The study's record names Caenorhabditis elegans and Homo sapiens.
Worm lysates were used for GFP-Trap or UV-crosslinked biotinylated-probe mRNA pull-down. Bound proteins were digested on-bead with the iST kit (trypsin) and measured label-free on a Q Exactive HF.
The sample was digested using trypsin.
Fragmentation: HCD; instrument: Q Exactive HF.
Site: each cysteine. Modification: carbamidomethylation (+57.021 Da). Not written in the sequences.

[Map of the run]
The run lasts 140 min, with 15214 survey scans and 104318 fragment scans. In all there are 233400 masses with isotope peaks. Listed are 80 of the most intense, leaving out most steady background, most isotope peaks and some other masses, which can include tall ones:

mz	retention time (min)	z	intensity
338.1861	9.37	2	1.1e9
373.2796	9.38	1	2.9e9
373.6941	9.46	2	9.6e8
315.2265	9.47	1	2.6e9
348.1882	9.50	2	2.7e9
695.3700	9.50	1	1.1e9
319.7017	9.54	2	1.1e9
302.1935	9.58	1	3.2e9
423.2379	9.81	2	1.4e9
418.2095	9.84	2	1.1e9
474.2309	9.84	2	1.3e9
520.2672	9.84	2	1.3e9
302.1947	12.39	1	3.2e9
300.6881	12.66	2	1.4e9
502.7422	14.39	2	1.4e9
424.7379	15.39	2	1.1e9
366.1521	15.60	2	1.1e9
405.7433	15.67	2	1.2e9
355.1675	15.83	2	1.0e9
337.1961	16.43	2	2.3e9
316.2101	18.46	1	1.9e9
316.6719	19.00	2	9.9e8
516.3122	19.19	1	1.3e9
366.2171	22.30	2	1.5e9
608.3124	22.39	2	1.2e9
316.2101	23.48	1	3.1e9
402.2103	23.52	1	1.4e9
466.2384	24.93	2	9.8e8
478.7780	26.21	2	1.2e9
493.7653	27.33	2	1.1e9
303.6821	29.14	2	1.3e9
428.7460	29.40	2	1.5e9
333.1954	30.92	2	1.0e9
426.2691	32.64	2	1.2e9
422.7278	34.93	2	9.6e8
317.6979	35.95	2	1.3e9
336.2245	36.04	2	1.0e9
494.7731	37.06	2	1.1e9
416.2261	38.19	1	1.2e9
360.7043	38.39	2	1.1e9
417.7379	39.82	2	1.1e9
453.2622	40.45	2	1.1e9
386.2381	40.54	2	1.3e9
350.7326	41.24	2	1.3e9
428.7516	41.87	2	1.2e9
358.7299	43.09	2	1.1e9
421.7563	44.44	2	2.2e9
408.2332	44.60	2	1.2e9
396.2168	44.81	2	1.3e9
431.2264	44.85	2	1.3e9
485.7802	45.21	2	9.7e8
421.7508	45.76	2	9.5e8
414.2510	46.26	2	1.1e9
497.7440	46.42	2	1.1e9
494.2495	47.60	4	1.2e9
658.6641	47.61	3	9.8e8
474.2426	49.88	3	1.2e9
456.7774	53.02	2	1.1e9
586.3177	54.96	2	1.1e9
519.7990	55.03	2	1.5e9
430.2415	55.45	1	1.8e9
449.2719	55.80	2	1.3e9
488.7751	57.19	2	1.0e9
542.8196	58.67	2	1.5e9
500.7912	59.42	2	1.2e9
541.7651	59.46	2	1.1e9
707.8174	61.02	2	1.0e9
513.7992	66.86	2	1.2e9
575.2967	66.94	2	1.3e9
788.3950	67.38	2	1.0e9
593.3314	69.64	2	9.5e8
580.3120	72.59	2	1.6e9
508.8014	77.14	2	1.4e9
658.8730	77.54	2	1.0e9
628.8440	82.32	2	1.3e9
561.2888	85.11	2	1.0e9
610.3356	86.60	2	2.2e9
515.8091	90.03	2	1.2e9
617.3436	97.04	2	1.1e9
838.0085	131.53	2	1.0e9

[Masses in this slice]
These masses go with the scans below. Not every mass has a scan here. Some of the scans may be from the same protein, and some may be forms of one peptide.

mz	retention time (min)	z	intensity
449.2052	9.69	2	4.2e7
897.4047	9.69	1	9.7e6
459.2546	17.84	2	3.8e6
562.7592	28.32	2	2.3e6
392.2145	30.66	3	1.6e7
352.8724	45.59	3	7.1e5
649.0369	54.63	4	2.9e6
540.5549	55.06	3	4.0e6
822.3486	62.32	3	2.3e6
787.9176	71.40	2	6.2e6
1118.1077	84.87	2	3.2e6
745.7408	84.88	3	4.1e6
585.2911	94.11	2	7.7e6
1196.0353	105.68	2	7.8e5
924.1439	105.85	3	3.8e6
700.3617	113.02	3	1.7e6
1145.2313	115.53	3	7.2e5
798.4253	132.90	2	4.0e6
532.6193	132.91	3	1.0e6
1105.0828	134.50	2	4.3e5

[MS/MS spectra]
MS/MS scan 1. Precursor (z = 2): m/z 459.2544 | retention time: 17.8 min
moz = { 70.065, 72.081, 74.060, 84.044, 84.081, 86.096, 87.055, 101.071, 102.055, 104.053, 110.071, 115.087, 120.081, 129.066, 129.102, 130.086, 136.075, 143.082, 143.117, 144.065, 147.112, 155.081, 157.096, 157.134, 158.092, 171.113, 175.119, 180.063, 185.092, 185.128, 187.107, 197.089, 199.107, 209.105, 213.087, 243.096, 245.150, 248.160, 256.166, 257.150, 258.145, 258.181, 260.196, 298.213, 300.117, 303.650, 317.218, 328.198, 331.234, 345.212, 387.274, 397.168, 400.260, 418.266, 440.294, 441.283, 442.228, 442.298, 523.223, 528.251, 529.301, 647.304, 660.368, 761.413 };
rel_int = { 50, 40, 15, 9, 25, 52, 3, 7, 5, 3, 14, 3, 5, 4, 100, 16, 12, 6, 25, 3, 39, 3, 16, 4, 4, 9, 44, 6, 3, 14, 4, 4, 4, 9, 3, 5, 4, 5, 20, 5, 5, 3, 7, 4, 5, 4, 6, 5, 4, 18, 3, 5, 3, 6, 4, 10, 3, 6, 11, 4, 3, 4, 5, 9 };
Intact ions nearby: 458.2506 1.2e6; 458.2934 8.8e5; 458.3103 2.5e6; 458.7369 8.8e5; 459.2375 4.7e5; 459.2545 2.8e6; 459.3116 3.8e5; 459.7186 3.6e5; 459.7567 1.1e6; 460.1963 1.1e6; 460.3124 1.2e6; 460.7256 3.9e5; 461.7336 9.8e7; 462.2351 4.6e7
Candidates, best first:
1. GVTNQTGLK, 0.99
Source protein: Probable U3 small nucleolar RNA-associated protein 11 (UTP11, Q9Y3A2, Homo sapiens)
Peak assignments:
72.08: V immonium
74.06: T immonium
84.04: Q-NH3 immonium
84.08: K-NH3 immonium
86.10: L/I immonium
87.06: N immonium
101.07: Q immonium
129.10: a_2
130.09: y_1-NH3
143.12: int(GL-CO)
147.11: y_1
157.10: b_2
171.11: int(GL)
258.15: b_3
260.20: y_2
317.22: y_3
400.26: y_4-H2O
418.27: y_4
529.30: y_5-NH3
660.37: y_6
761.41: y_7

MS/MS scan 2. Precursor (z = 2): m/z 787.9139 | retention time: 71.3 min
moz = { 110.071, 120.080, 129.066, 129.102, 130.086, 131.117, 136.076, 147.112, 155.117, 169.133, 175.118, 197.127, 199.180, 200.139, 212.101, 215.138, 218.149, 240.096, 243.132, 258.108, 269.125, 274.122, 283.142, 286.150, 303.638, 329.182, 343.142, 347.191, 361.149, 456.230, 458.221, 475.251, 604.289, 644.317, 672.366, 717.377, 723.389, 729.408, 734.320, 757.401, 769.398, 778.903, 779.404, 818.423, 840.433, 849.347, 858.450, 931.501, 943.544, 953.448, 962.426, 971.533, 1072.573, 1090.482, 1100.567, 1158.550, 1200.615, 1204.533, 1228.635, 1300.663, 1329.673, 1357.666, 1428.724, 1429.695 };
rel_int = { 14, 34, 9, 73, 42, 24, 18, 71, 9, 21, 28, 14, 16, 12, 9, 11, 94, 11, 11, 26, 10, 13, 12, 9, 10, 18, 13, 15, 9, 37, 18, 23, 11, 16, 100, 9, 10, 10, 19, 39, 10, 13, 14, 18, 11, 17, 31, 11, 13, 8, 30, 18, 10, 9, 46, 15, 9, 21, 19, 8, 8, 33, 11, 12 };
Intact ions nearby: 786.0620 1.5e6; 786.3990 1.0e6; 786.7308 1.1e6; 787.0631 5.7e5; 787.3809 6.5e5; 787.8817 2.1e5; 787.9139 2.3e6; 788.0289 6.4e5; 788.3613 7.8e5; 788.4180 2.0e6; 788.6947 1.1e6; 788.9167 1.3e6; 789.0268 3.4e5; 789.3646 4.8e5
Candidates, best first:
1. ERNMLLTLEQEAK, 0.99
Source protein: Large ribosomal subunit protein uL29m (MRPL47, Q9HD33, Homo sapiens)
Peak assignments:
129.10: y_1-H2O
130.09: y_1-NH3
147.11: y_1
197.13: int(LT-H2O)
200.14: y_2-H2O
215.14: int(LT)
218.15: y_2
240.10: int(EQ-H2O)
243.13: int(LE)
258.11: int(EQ)
269.13: b_2-NH3
286.15: b_2
329.18: y_3-H2O
347.19: y_3
458.22: y_4-NH3
475.25: y_4
604.29: y_5
644.32: b_5
717.38: y_6
723.39: y_12²⁺
729.41: a_6
757.40: b_6
778.90: parent-H2O²⁺
779.40: parent-NH3²⁺
818.42: y_7
840.43: b_7-H2O
858.45: b_7
931.50: y_8
971.53: b_8
1072.57: a_9
1100.57: b_9
1228.64: b_10
1329.67: a_11
1357.67: b_11
1428.72: b_12
Looks chimeric with: DSFDDRGPSLNPVLDYDHGSR/3 at m/z 788.03, with y_1 175.12, y_4 456.23, y_6 734.32, y_7 849.35, y_8 962.43, b_10 1090.48, y_10 1158.55

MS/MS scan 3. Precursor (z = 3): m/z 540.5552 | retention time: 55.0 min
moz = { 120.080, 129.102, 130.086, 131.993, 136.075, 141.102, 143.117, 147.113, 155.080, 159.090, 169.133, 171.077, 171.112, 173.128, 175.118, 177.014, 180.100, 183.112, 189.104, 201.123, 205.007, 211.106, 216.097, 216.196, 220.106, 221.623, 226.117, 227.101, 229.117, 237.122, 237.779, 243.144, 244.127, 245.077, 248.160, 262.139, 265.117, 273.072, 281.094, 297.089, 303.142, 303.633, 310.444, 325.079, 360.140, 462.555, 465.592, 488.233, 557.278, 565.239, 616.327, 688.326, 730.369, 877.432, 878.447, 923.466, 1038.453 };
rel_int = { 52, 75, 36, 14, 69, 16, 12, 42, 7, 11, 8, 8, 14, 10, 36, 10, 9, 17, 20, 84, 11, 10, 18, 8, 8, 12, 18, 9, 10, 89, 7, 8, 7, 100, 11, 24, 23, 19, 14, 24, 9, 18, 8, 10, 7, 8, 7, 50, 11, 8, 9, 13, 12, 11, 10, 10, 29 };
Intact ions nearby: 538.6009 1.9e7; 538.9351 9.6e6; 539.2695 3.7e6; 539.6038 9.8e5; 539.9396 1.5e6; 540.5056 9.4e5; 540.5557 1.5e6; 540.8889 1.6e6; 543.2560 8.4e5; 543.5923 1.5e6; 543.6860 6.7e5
Candidates, best first: unassigned

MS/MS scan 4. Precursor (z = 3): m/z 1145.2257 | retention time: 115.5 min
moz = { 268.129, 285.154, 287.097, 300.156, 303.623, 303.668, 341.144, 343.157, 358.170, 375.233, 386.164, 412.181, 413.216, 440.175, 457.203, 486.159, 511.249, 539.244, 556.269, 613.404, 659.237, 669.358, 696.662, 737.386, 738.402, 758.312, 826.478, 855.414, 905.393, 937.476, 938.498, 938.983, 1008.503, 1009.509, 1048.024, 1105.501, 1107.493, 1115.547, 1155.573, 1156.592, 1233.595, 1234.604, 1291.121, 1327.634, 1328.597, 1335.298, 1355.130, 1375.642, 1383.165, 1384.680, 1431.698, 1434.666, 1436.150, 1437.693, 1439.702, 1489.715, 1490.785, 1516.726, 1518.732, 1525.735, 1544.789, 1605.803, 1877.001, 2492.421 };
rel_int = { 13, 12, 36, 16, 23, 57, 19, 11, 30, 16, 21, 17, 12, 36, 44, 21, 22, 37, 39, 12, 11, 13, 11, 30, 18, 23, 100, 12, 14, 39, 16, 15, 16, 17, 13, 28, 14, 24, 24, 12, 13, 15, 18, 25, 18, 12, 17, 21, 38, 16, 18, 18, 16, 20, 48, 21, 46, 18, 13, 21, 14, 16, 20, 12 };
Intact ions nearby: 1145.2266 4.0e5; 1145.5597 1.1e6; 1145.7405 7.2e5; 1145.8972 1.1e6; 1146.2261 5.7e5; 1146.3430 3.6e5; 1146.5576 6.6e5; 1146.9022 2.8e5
Candidates, best first:
1. GDNVAVIGEIDEETDSALDLGNIRAEPLNSVAH, 0.90
Source protein: U6 snRNA-associated Sm-like protein LSm8 (LSM8, O95777, Homo sapiens)
Peak assignments:
285.15: int(NVA)
287.10: b_3
300.16: int(IGE)
358.17: a_4
386.16: b_4
413.22: y_4
440.18: b_5-NH3
457.20: b_5
539.24: b_6-NH3
556.27: b_6
669.36: b_7
737.39: y_7
855.41: b_9
937.48: y_9
938.98: y_18²⁺
1233.60: y_23²⁺
1383.17: y_26²⁺
1439.70: y_27²⁺
1490.79: y_14
1605.80: y_15
1877.00: y_18

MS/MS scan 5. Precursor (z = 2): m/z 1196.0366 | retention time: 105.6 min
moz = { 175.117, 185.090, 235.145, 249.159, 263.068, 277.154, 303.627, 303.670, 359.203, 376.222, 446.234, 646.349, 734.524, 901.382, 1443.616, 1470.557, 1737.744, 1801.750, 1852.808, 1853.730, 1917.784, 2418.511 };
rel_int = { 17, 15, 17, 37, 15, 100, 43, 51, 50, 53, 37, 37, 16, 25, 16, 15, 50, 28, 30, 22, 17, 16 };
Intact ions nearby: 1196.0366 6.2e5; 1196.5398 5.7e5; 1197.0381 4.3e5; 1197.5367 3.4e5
Candidates, best first:
1. IYVVDPFSECCM(ox)DISLSPSR, 0.90
Source protein: Insulin receptor substrate 4 (IRS4, O14654, Homo sapiens)
Peak assignments:
175.12: y_1
185.09: int(SP)
249.16: a_2
263.07: int(M(ox)D)
277.15: b_2
359.20: y_3
376.22: b_3
446.23: y_4
646.35: y_6
901.38: y_15²⁺
1737.74: y_15-CH4SO
1801.75: y_15

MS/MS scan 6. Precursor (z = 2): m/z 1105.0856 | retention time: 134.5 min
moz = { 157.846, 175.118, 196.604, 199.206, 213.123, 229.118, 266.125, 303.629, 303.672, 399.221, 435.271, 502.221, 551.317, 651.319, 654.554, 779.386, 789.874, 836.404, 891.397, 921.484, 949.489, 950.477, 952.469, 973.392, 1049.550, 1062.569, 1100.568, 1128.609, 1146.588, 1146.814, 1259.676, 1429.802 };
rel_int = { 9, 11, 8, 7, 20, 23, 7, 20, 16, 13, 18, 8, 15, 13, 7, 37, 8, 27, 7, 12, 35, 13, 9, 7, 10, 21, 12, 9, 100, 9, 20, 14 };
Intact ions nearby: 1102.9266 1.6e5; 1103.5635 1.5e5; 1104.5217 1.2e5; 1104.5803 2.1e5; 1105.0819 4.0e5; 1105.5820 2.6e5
Candidates, best first: unidentified

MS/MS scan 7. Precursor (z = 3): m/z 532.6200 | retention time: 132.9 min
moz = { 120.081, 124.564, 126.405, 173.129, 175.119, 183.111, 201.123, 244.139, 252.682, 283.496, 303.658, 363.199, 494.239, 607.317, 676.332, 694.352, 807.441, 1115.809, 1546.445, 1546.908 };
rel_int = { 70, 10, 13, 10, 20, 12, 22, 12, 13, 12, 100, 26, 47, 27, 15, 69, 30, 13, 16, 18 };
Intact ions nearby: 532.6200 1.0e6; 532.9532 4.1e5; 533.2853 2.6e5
Candidates, best first:
1. FADAASLLLSLMTSR, 0.99
Source protein: Nuclear pore complex protein Nup85 (NUP85, Q9BW27, Homo sapiens)
Peak assignments:
120.08: F immonium
173.13: int(SL-CO)
175.12: y_1
183.11: int(SL-H2O)
201.12: int(SL)
244.14: y_2-H2O
363.20: y_3
494.24: y_4
676.33: b_7
694.35: y_6
807.44: y_7

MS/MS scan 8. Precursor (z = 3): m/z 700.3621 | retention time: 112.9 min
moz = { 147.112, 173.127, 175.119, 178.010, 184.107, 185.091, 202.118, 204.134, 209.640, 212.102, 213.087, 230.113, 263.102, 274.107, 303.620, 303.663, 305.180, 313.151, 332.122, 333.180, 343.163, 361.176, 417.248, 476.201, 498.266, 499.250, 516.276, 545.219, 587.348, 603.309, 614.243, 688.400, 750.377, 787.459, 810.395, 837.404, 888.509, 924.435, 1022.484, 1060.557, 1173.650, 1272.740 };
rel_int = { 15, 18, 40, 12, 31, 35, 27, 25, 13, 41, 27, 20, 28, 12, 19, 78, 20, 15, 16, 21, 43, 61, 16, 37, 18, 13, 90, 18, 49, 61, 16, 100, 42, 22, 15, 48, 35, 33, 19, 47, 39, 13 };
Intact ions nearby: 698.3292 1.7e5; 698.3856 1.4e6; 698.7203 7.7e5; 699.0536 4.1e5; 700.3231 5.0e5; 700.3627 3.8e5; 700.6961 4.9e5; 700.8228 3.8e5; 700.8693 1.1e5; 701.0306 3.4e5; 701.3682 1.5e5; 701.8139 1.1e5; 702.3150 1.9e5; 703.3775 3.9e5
Candidates, best first:
1. QTPDFHTVIGDTVTGLLER, 0.99
Source protein: Nucleolar protein 11 (NOL11, Q9H8H0, Homo sapiens)
Peak assignments:
175.12: y_1
202.12: a_2
212.10: b_2-H2O
213.09: b_2-NH3
230.11: b_2
417.25: y_3
587.35: y_5
688.40: y_6
787.46: y_7
888.51: y_8
1022.48: b_9-NH3
1060.56: y_10
1173.65: y_11
1272.74: y_12

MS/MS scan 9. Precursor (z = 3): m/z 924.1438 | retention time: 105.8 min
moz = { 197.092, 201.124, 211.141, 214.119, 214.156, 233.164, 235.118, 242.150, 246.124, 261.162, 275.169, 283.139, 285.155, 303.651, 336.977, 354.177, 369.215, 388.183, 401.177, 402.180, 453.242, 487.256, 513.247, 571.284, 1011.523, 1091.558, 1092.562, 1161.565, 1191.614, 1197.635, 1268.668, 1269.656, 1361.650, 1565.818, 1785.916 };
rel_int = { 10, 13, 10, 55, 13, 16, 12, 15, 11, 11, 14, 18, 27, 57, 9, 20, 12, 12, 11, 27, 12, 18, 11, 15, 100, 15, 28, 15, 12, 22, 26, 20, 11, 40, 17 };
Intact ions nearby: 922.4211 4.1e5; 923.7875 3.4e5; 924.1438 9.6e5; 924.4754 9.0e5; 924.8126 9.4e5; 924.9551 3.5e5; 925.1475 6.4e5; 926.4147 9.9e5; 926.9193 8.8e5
Candidates, best first:
1. NVASVCLQIGYPTVASVPHSIIN(-nh3)GYK, 0.35
Source protein: Large ribosomal subunit protein uL10 (RPLP0, P05388, Homo sapiens), if the peptide is right
Peak assignments:
197.09: b_2-NH3
201.12: int(TV)
214.12: b_2
214.16: int(LQ-CO)
235.12: int(PH)
242.15: int(LQ)
285.16: b_3
354.18: b_4-H2O
369.22: int(PTVA)
402.18: int(CLQ)
453.24: b_5-H2O
1011.52: y_9
1191.61: y_22-NH3²⁺
1197.64: y_11
1268.67: y_12
1565.82: y_15
1785.92: y_17

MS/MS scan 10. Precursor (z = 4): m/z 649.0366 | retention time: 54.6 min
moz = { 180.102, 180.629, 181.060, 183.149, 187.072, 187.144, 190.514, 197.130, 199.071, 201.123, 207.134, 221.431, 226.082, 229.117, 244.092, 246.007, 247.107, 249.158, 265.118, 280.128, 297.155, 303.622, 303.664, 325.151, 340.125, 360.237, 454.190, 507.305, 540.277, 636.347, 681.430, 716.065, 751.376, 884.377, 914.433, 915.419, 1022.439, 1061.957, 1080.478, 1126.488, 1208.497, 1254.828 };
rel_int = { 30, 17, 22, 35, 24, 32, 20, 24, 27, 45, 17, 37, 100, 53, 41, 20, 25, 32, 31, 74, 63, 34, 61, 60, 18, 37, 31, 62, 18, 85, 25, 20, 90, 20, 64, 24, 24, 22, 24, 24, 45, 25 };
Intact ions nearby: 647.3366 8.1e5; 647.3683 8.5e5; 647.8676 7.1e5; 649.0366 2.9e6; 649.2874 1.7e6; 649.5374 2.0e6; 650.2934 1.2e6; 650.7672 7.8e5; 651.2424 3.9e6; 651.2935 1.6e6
Candidates, best first:
1. ENVEYIEREESDGEYDEFGRK, 0.90
Source protein: Zinc finger Ran-binding domain-containing protein 2 (ZRANB2, O95218, Homo sapiens)
Peak assignments:
226.08: b_2-H2O
244.09: b_2
325.15: b_3-H2O
360.24: y_3
454.19: b_4-H2O
507.31: y_4
636.35: y_5
751.38: y_6
914.43: y_7

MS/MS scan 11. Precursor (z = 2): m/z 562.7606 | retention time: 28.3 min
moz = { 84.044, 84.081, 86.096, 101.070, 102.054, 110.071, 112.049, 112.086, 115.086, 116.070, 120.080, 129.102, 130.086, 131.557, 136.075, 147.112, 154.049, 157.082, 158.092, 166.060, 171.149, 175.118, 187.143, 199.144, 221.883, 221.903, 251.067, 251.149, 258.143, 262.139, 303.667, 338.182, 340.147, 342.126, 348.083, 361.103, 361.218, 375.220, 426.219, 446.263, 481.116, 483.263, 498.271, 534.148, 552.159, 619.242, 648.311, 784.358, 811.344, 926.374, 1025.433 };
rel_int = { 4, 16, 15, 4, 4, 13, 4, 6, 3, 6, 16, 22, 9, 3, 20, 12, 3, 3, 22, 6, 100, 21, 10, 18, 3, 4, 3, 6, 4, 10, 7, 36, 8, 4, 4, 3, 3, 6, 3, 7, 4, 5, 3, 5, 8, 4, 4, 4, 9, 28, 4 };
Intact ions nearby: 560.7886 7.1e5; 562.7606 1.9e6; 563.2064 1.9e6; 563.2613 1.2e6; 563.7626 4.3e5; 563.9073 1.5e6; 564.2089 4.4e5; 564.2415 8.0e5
Candidates, best first:
1. VVDSM(diox)DALDK, 0.85
Source protein: Large ribosomal subunit protein uL29m (MRPL47, Q9HD33, Homo sapiens)
Peak assignments:
84.08: K-NH3 immonium
86.10: L/I immonium
129.10: y_1-H2O
130.09: y_1-NH3
147.11: y_1
171.15: a_2
199.14: b_2
251.07: int(SM(diox))
262.14: y_2
375.22: y_3
446.26: y_4
811.34: y_7
926.37: y_8
1025.43: y_9

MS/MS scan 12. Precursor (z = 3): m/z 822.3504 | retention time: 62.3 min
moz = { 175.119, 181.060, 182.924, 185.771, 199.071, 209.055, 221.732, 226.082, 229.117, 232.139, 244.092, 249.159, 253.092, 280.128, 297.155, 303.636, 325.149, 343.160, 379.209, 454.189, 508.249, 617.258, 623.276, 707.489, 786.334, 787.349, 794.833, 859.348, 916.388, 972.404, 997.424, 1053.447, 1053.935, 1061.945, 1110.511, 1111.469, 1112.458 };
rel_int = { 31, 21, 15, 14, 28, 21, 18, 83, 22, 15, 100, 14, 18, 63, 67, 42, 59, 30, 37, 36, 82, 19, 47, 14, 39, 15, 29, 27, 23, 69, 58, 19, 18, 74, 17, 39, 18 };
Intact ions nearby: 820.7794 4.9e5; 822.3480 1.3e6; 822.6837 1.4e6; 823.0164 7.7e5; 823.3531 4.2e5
Against scan 10, the neutral mass is about 128.09 Da lighter. Shared peaks include scan 10's b_2. Shifted by that mass: that scan's y_4 to 379.21 (y_3 here), y_5 to 508.25 (y_4 here), y_6 to 623.28 (y_5 here), y_7 to 786.33 (y_6 here).
Candidates, best first:
1. ENVEYIEREESDGEYDEFGR, 0.99
Source protein: Zinc finger Ran-binding domain-containing protein 2 (ZRANB2, O95218, Homo sapiens)
Peak assignments:
175.12: y_1
226.08: b_2-H2O
229.12: int(VE)
232.14: y_2
244.09: b_2
325.15: b_3-H2O
343.16: b_3
379.21: y_3
454.19: b_4-H2O
508.25: y_4
617.26: b_5-H2O
623.28: y_5
786.33: y_6
794.83: y_13²⁺
859.35: y_14²⁺
972.40: y_8
997.42: y_16²⁺
1061.95: y_17²⁺
1111.47: y_18²⁺

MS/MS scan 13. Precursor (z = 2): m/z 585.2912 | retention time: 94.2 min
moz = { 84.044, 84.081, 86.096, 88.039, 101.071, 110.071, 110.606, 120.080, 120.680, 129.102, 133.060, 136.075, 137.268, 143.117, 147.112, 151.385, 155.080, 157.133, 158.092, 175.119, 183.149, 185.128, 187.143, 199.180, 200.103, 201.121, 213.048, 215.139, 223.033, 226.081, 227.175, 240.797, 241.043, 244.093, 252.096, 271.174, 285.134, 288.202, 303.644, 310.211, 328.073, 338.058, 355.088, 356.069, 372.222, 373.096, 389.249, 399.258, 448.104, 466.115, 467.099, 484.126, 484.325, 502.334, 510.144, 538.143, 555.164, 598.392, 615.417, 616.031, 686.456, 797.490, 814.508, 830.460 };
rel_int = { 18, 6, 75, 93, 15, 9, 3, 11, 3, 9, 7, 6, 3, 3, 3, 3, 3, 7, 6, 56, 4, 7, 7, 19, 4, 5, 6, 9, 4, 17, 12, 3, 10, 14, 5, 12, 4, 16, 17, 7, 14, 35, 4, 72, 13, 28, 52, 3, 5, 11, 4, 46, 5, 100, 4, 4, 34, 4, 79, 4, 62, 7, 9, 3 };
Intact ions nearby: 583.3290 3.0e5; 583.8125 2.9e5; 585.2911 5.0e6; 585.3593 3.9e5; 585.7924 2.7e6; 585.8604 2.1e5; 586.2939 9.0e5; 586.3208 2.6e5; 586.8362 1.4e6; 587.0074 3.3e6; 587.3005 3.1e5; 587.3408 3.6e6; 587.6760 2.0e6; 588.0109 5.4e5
Candidates, best first:
1. CCYALITLR, 0.65
2. CCYLAITLR, 0.10
Peak assignments (first sequence):
86.10: L/I immonium
136.08: Y immonium
157.13: int(AL-CO)
158.09: y_1-NH3
175.12: y_1
185.13: int(AL)
187.14: int(IT-CO)
199.18: int(LI-CO)
215.14: int(IT)
227.18: int(LI)
271.17: y_2-NH3
288.20: y_2
372.22: y_3-NH3
389.25: y_3
399.26: int(ALIT)
466.12: b_3-H2O
484.13: b_3
484.33: y_4-H2O
502.33: y_4
555.16: b_4
598.39: y_5-NH3
615.42: y_5
686.46: y_6

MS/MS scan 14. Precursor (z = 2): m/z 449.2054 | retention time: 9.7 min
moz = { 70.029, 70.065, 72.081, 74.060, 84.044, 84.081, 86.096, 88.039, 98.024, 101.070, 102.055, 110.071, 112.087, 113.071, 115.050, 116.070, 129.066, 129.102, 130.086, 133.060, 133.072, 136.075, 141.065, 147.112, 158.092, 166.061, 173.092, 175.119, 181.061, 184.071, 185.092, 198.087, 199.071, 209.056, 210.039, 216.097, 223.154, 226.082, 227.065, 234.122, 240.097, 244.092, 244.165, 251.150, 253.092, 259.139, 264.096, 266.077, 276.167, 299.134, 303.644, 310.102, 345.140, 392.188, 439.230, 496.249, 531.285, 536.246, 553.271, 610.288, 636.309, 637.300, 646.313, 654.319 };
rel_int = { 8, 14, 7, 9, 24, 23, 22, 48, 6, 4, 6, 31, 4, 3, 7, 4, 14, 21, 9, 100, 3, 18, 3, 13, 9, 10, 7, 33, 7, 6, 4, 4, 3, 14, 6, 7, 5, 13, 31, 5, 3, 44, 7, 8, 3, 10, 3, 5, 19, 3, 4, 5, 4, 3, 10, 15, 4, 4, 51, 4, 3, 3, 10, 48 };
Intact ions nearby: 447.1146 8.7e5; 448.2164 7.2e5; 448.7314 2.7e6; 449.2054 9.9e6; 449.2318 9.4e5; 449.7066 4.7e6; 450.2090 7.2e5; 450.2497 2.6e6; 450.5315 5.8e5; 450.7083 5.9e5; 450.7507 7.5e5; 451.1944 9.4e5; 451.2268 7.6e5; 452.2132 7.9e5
Candidates, best first:
1. DQTGGYTR, 0.99
Source protein: Large ribosomal subunit protein bL17m (MRPL17, Q9NRX2, Homo sapiens)
Peak assignments:
74.06: T immonium
84.04: Q-NH3 immonium
88.04: a_1
101.07: Q immonium
112.09: R-NH3 immonium
115.05: int(GG)
136.08: Y immonium
158.09: y_1-NH3
175.12: y_1
216.10: a_2
226.08: b_2-H2O
227.07: b_2-NH3
244.09: b_2
259.14: y_2-NH3
276.17: y_2
345.14: b_3
439.23: y_3
496.25: y_4
536.25: y_5-NH3
553.27: y_5
636.31: y_6-H2O
654.32: y_6

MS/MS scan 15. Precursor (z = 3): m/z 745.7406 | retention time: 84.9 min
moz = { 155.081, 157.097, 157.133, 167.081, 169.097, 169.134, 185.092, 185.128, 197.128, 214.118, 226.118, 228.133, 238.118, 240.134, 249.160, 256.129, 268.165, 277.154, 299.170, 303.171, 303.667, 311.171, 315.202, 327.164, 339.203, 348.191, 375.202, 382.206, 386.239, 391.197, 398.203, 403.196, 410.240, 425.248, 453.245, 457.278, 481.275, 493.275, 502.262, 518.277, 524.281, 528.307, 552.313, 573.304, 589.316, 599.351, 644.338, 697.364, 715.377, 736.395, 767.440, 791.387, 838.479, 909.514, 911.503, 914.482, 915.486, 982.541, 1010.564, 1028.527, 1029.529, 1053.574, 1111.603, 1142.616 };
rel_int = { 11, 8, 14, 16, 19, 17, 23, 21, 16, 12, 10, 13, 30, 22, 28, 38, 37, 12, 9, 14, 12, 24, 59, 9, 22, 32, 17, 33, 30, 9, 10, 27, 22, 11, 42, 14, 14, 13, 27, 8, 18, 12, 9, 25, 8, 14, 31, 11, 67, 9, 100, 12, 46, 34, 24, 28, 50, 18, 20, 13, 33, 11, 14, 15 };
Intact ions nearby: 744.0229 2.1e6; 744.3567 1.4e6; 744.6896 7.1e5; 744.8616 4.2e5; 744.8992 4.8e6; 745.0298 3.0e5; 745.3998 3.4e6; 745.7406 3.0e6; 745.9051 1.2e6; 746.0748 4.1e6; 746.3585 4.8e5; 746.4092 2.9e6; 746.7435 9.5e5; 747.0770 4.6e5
Candidates, best first:
1. PSAFVAAAPVAAATTAAPAAAAAPAK, 0.99
Source protein: Large ribosomal subunit protein uL10 (RPLP0, P05388, Homo sapiens)
Peak assignments:
157.10: a_2
167.08: b_2-H2O
169.10: int(AP)
169.13: int(PV-CO)
185.09: b_2
197.13: int(PV)
214.12: int(AAA)
228.13: a_3
238.12: b_3-H2O
240.13: int(AAP)
256.13: b_3
268.17: int(APV)
311.17: int(AAAP)
315.20: y_3
339.20: int(AAPV)
375.20: a_4
382.21: int(PAAAA)
386.24: y_4
403.20: b_4
410.24: int(PVAAA)
453.25: int(PAAAAA)
457.28: y_5
502.26: b_5
528.31: y_6
573.30: b_6
599.35: y_7
644.34: b_7
697.36: b_8-H2O
715.38: b_8
767.44: y_9
838.48: y_10
909.51: y_11
911.50: b_10
982.54: b_11
1010.56: y_12
1053.57: b_12
1111.60: y_13

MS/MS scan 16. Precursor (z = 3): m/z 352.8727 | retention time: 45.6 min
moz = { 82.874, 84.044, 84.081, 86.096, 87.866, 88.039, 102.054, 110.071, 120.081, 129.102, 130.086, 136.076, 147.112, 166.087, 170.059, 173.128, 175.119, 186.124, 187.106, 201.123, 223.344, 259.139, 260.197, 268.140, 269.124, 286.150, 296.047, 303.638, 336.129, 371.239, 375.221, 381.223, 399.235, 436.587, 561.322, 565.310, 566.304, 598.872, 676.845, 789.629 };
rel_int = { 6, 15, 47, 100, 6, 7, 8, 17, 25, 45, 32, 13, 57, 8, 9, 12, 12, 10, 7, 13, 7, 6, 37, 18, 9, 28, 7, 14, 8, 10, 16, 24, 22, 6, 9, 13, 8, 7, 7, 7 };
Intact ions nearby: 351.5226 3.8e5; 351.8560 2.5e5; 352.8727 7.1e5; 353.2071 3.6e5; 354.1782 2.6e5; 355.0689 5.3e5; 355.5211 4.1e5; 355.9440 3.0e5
Candidates, best first:
1. ERLPSVDLK, 0.99
Source protein: Sodium-dependent phosphate transporter 1 (SLC20A1, Q8WUM9, Homo sapiens)
Peak assignments:
84.04: E-H2O immonium
84.08: K-NH3 immonium
86.10: L/I immonium
88.04: D immonium
102.05: a_1
129.10: y_1-H2O
130.09: y_1-NH3
147.11: y_1
187.11: int(SV)
260.20: y_2
268.14: b_2-H2O
269.12: b_2-NH3
286.15: b_2
371.24: a_3
375.22: y_3
381.22: b_3-H2O
399.24: b_3
561.32: y_5
565.31: b_5-H2O

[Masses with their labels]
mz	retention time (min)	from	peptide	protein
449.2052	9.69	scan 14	DQTGGYTR	MRPL17
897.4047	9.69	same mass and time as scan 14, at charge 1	DQTGGYTR	MRPL17
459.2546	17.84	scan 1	GVTNQTGLK	UTP11
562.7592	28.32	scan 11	VVDSM(diox)DALDK	MRPL47
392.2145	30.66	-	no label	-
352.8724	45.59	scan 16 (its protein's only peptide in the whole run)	ERLPSVDLK	SLC20A1 (rests on one peptide)
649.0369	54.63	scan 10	ENVEYIEREESDGEYDEFGRK	ZRANB2
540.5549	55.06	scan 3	no label	-
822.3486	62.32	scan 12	ENVEYIEREESDGEYDEFGR	ZRANB2
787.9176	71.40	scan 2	ERNMLLTLEQEAK	MRPL47
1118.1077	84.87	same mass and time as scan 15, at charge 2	PSAFVAAAPVAAATTAAPAAAAAPAK	RPLP0
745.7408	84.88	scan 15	PSAFVAAAPVAAATTAAPAAAAAPAK	RPLP0
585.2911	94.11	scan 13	CCYALITLR (uncertain)	-
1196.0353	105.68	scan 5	IYVVDPFSECCM(ox)DISLSPSR	IRS4
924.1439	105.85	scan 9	NVASVCLQIGYPTVASVPHSIIN(-nh3)GYK (only a guess)	RPLP0, if the peptide is right
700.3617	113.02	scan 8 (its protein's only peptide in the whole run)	QTPDFHTVIGDTVTGLLER	NOL11 (rests on one peptide)
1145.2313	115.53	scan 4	GDNVAVIGEIDEETDSALDLGNIRAEPLNSVAH	LSM8
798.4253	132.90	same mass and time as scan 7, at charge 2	FADAASLLLSLMTSR	NUP85
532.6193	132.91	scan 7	FADAASLLLSLMTSR	NUP85
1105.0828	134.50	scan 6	no label	-

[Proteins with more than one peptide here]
- Scans 2 and 11: 2 peptides of Large ribosomal subunit protein uL29m (MRPL47, Q9HD33, Homo sapiens). These scans cover residues 108-120 and 135-144 of its 250 residues.
- Scans 10 and 12: 2 peptides of Zinc finger Ran-binding domain-containing protein 2 (ZRANB2, O95218, Homo sapiens). These scans cover residues 110-130 of its 330 residues.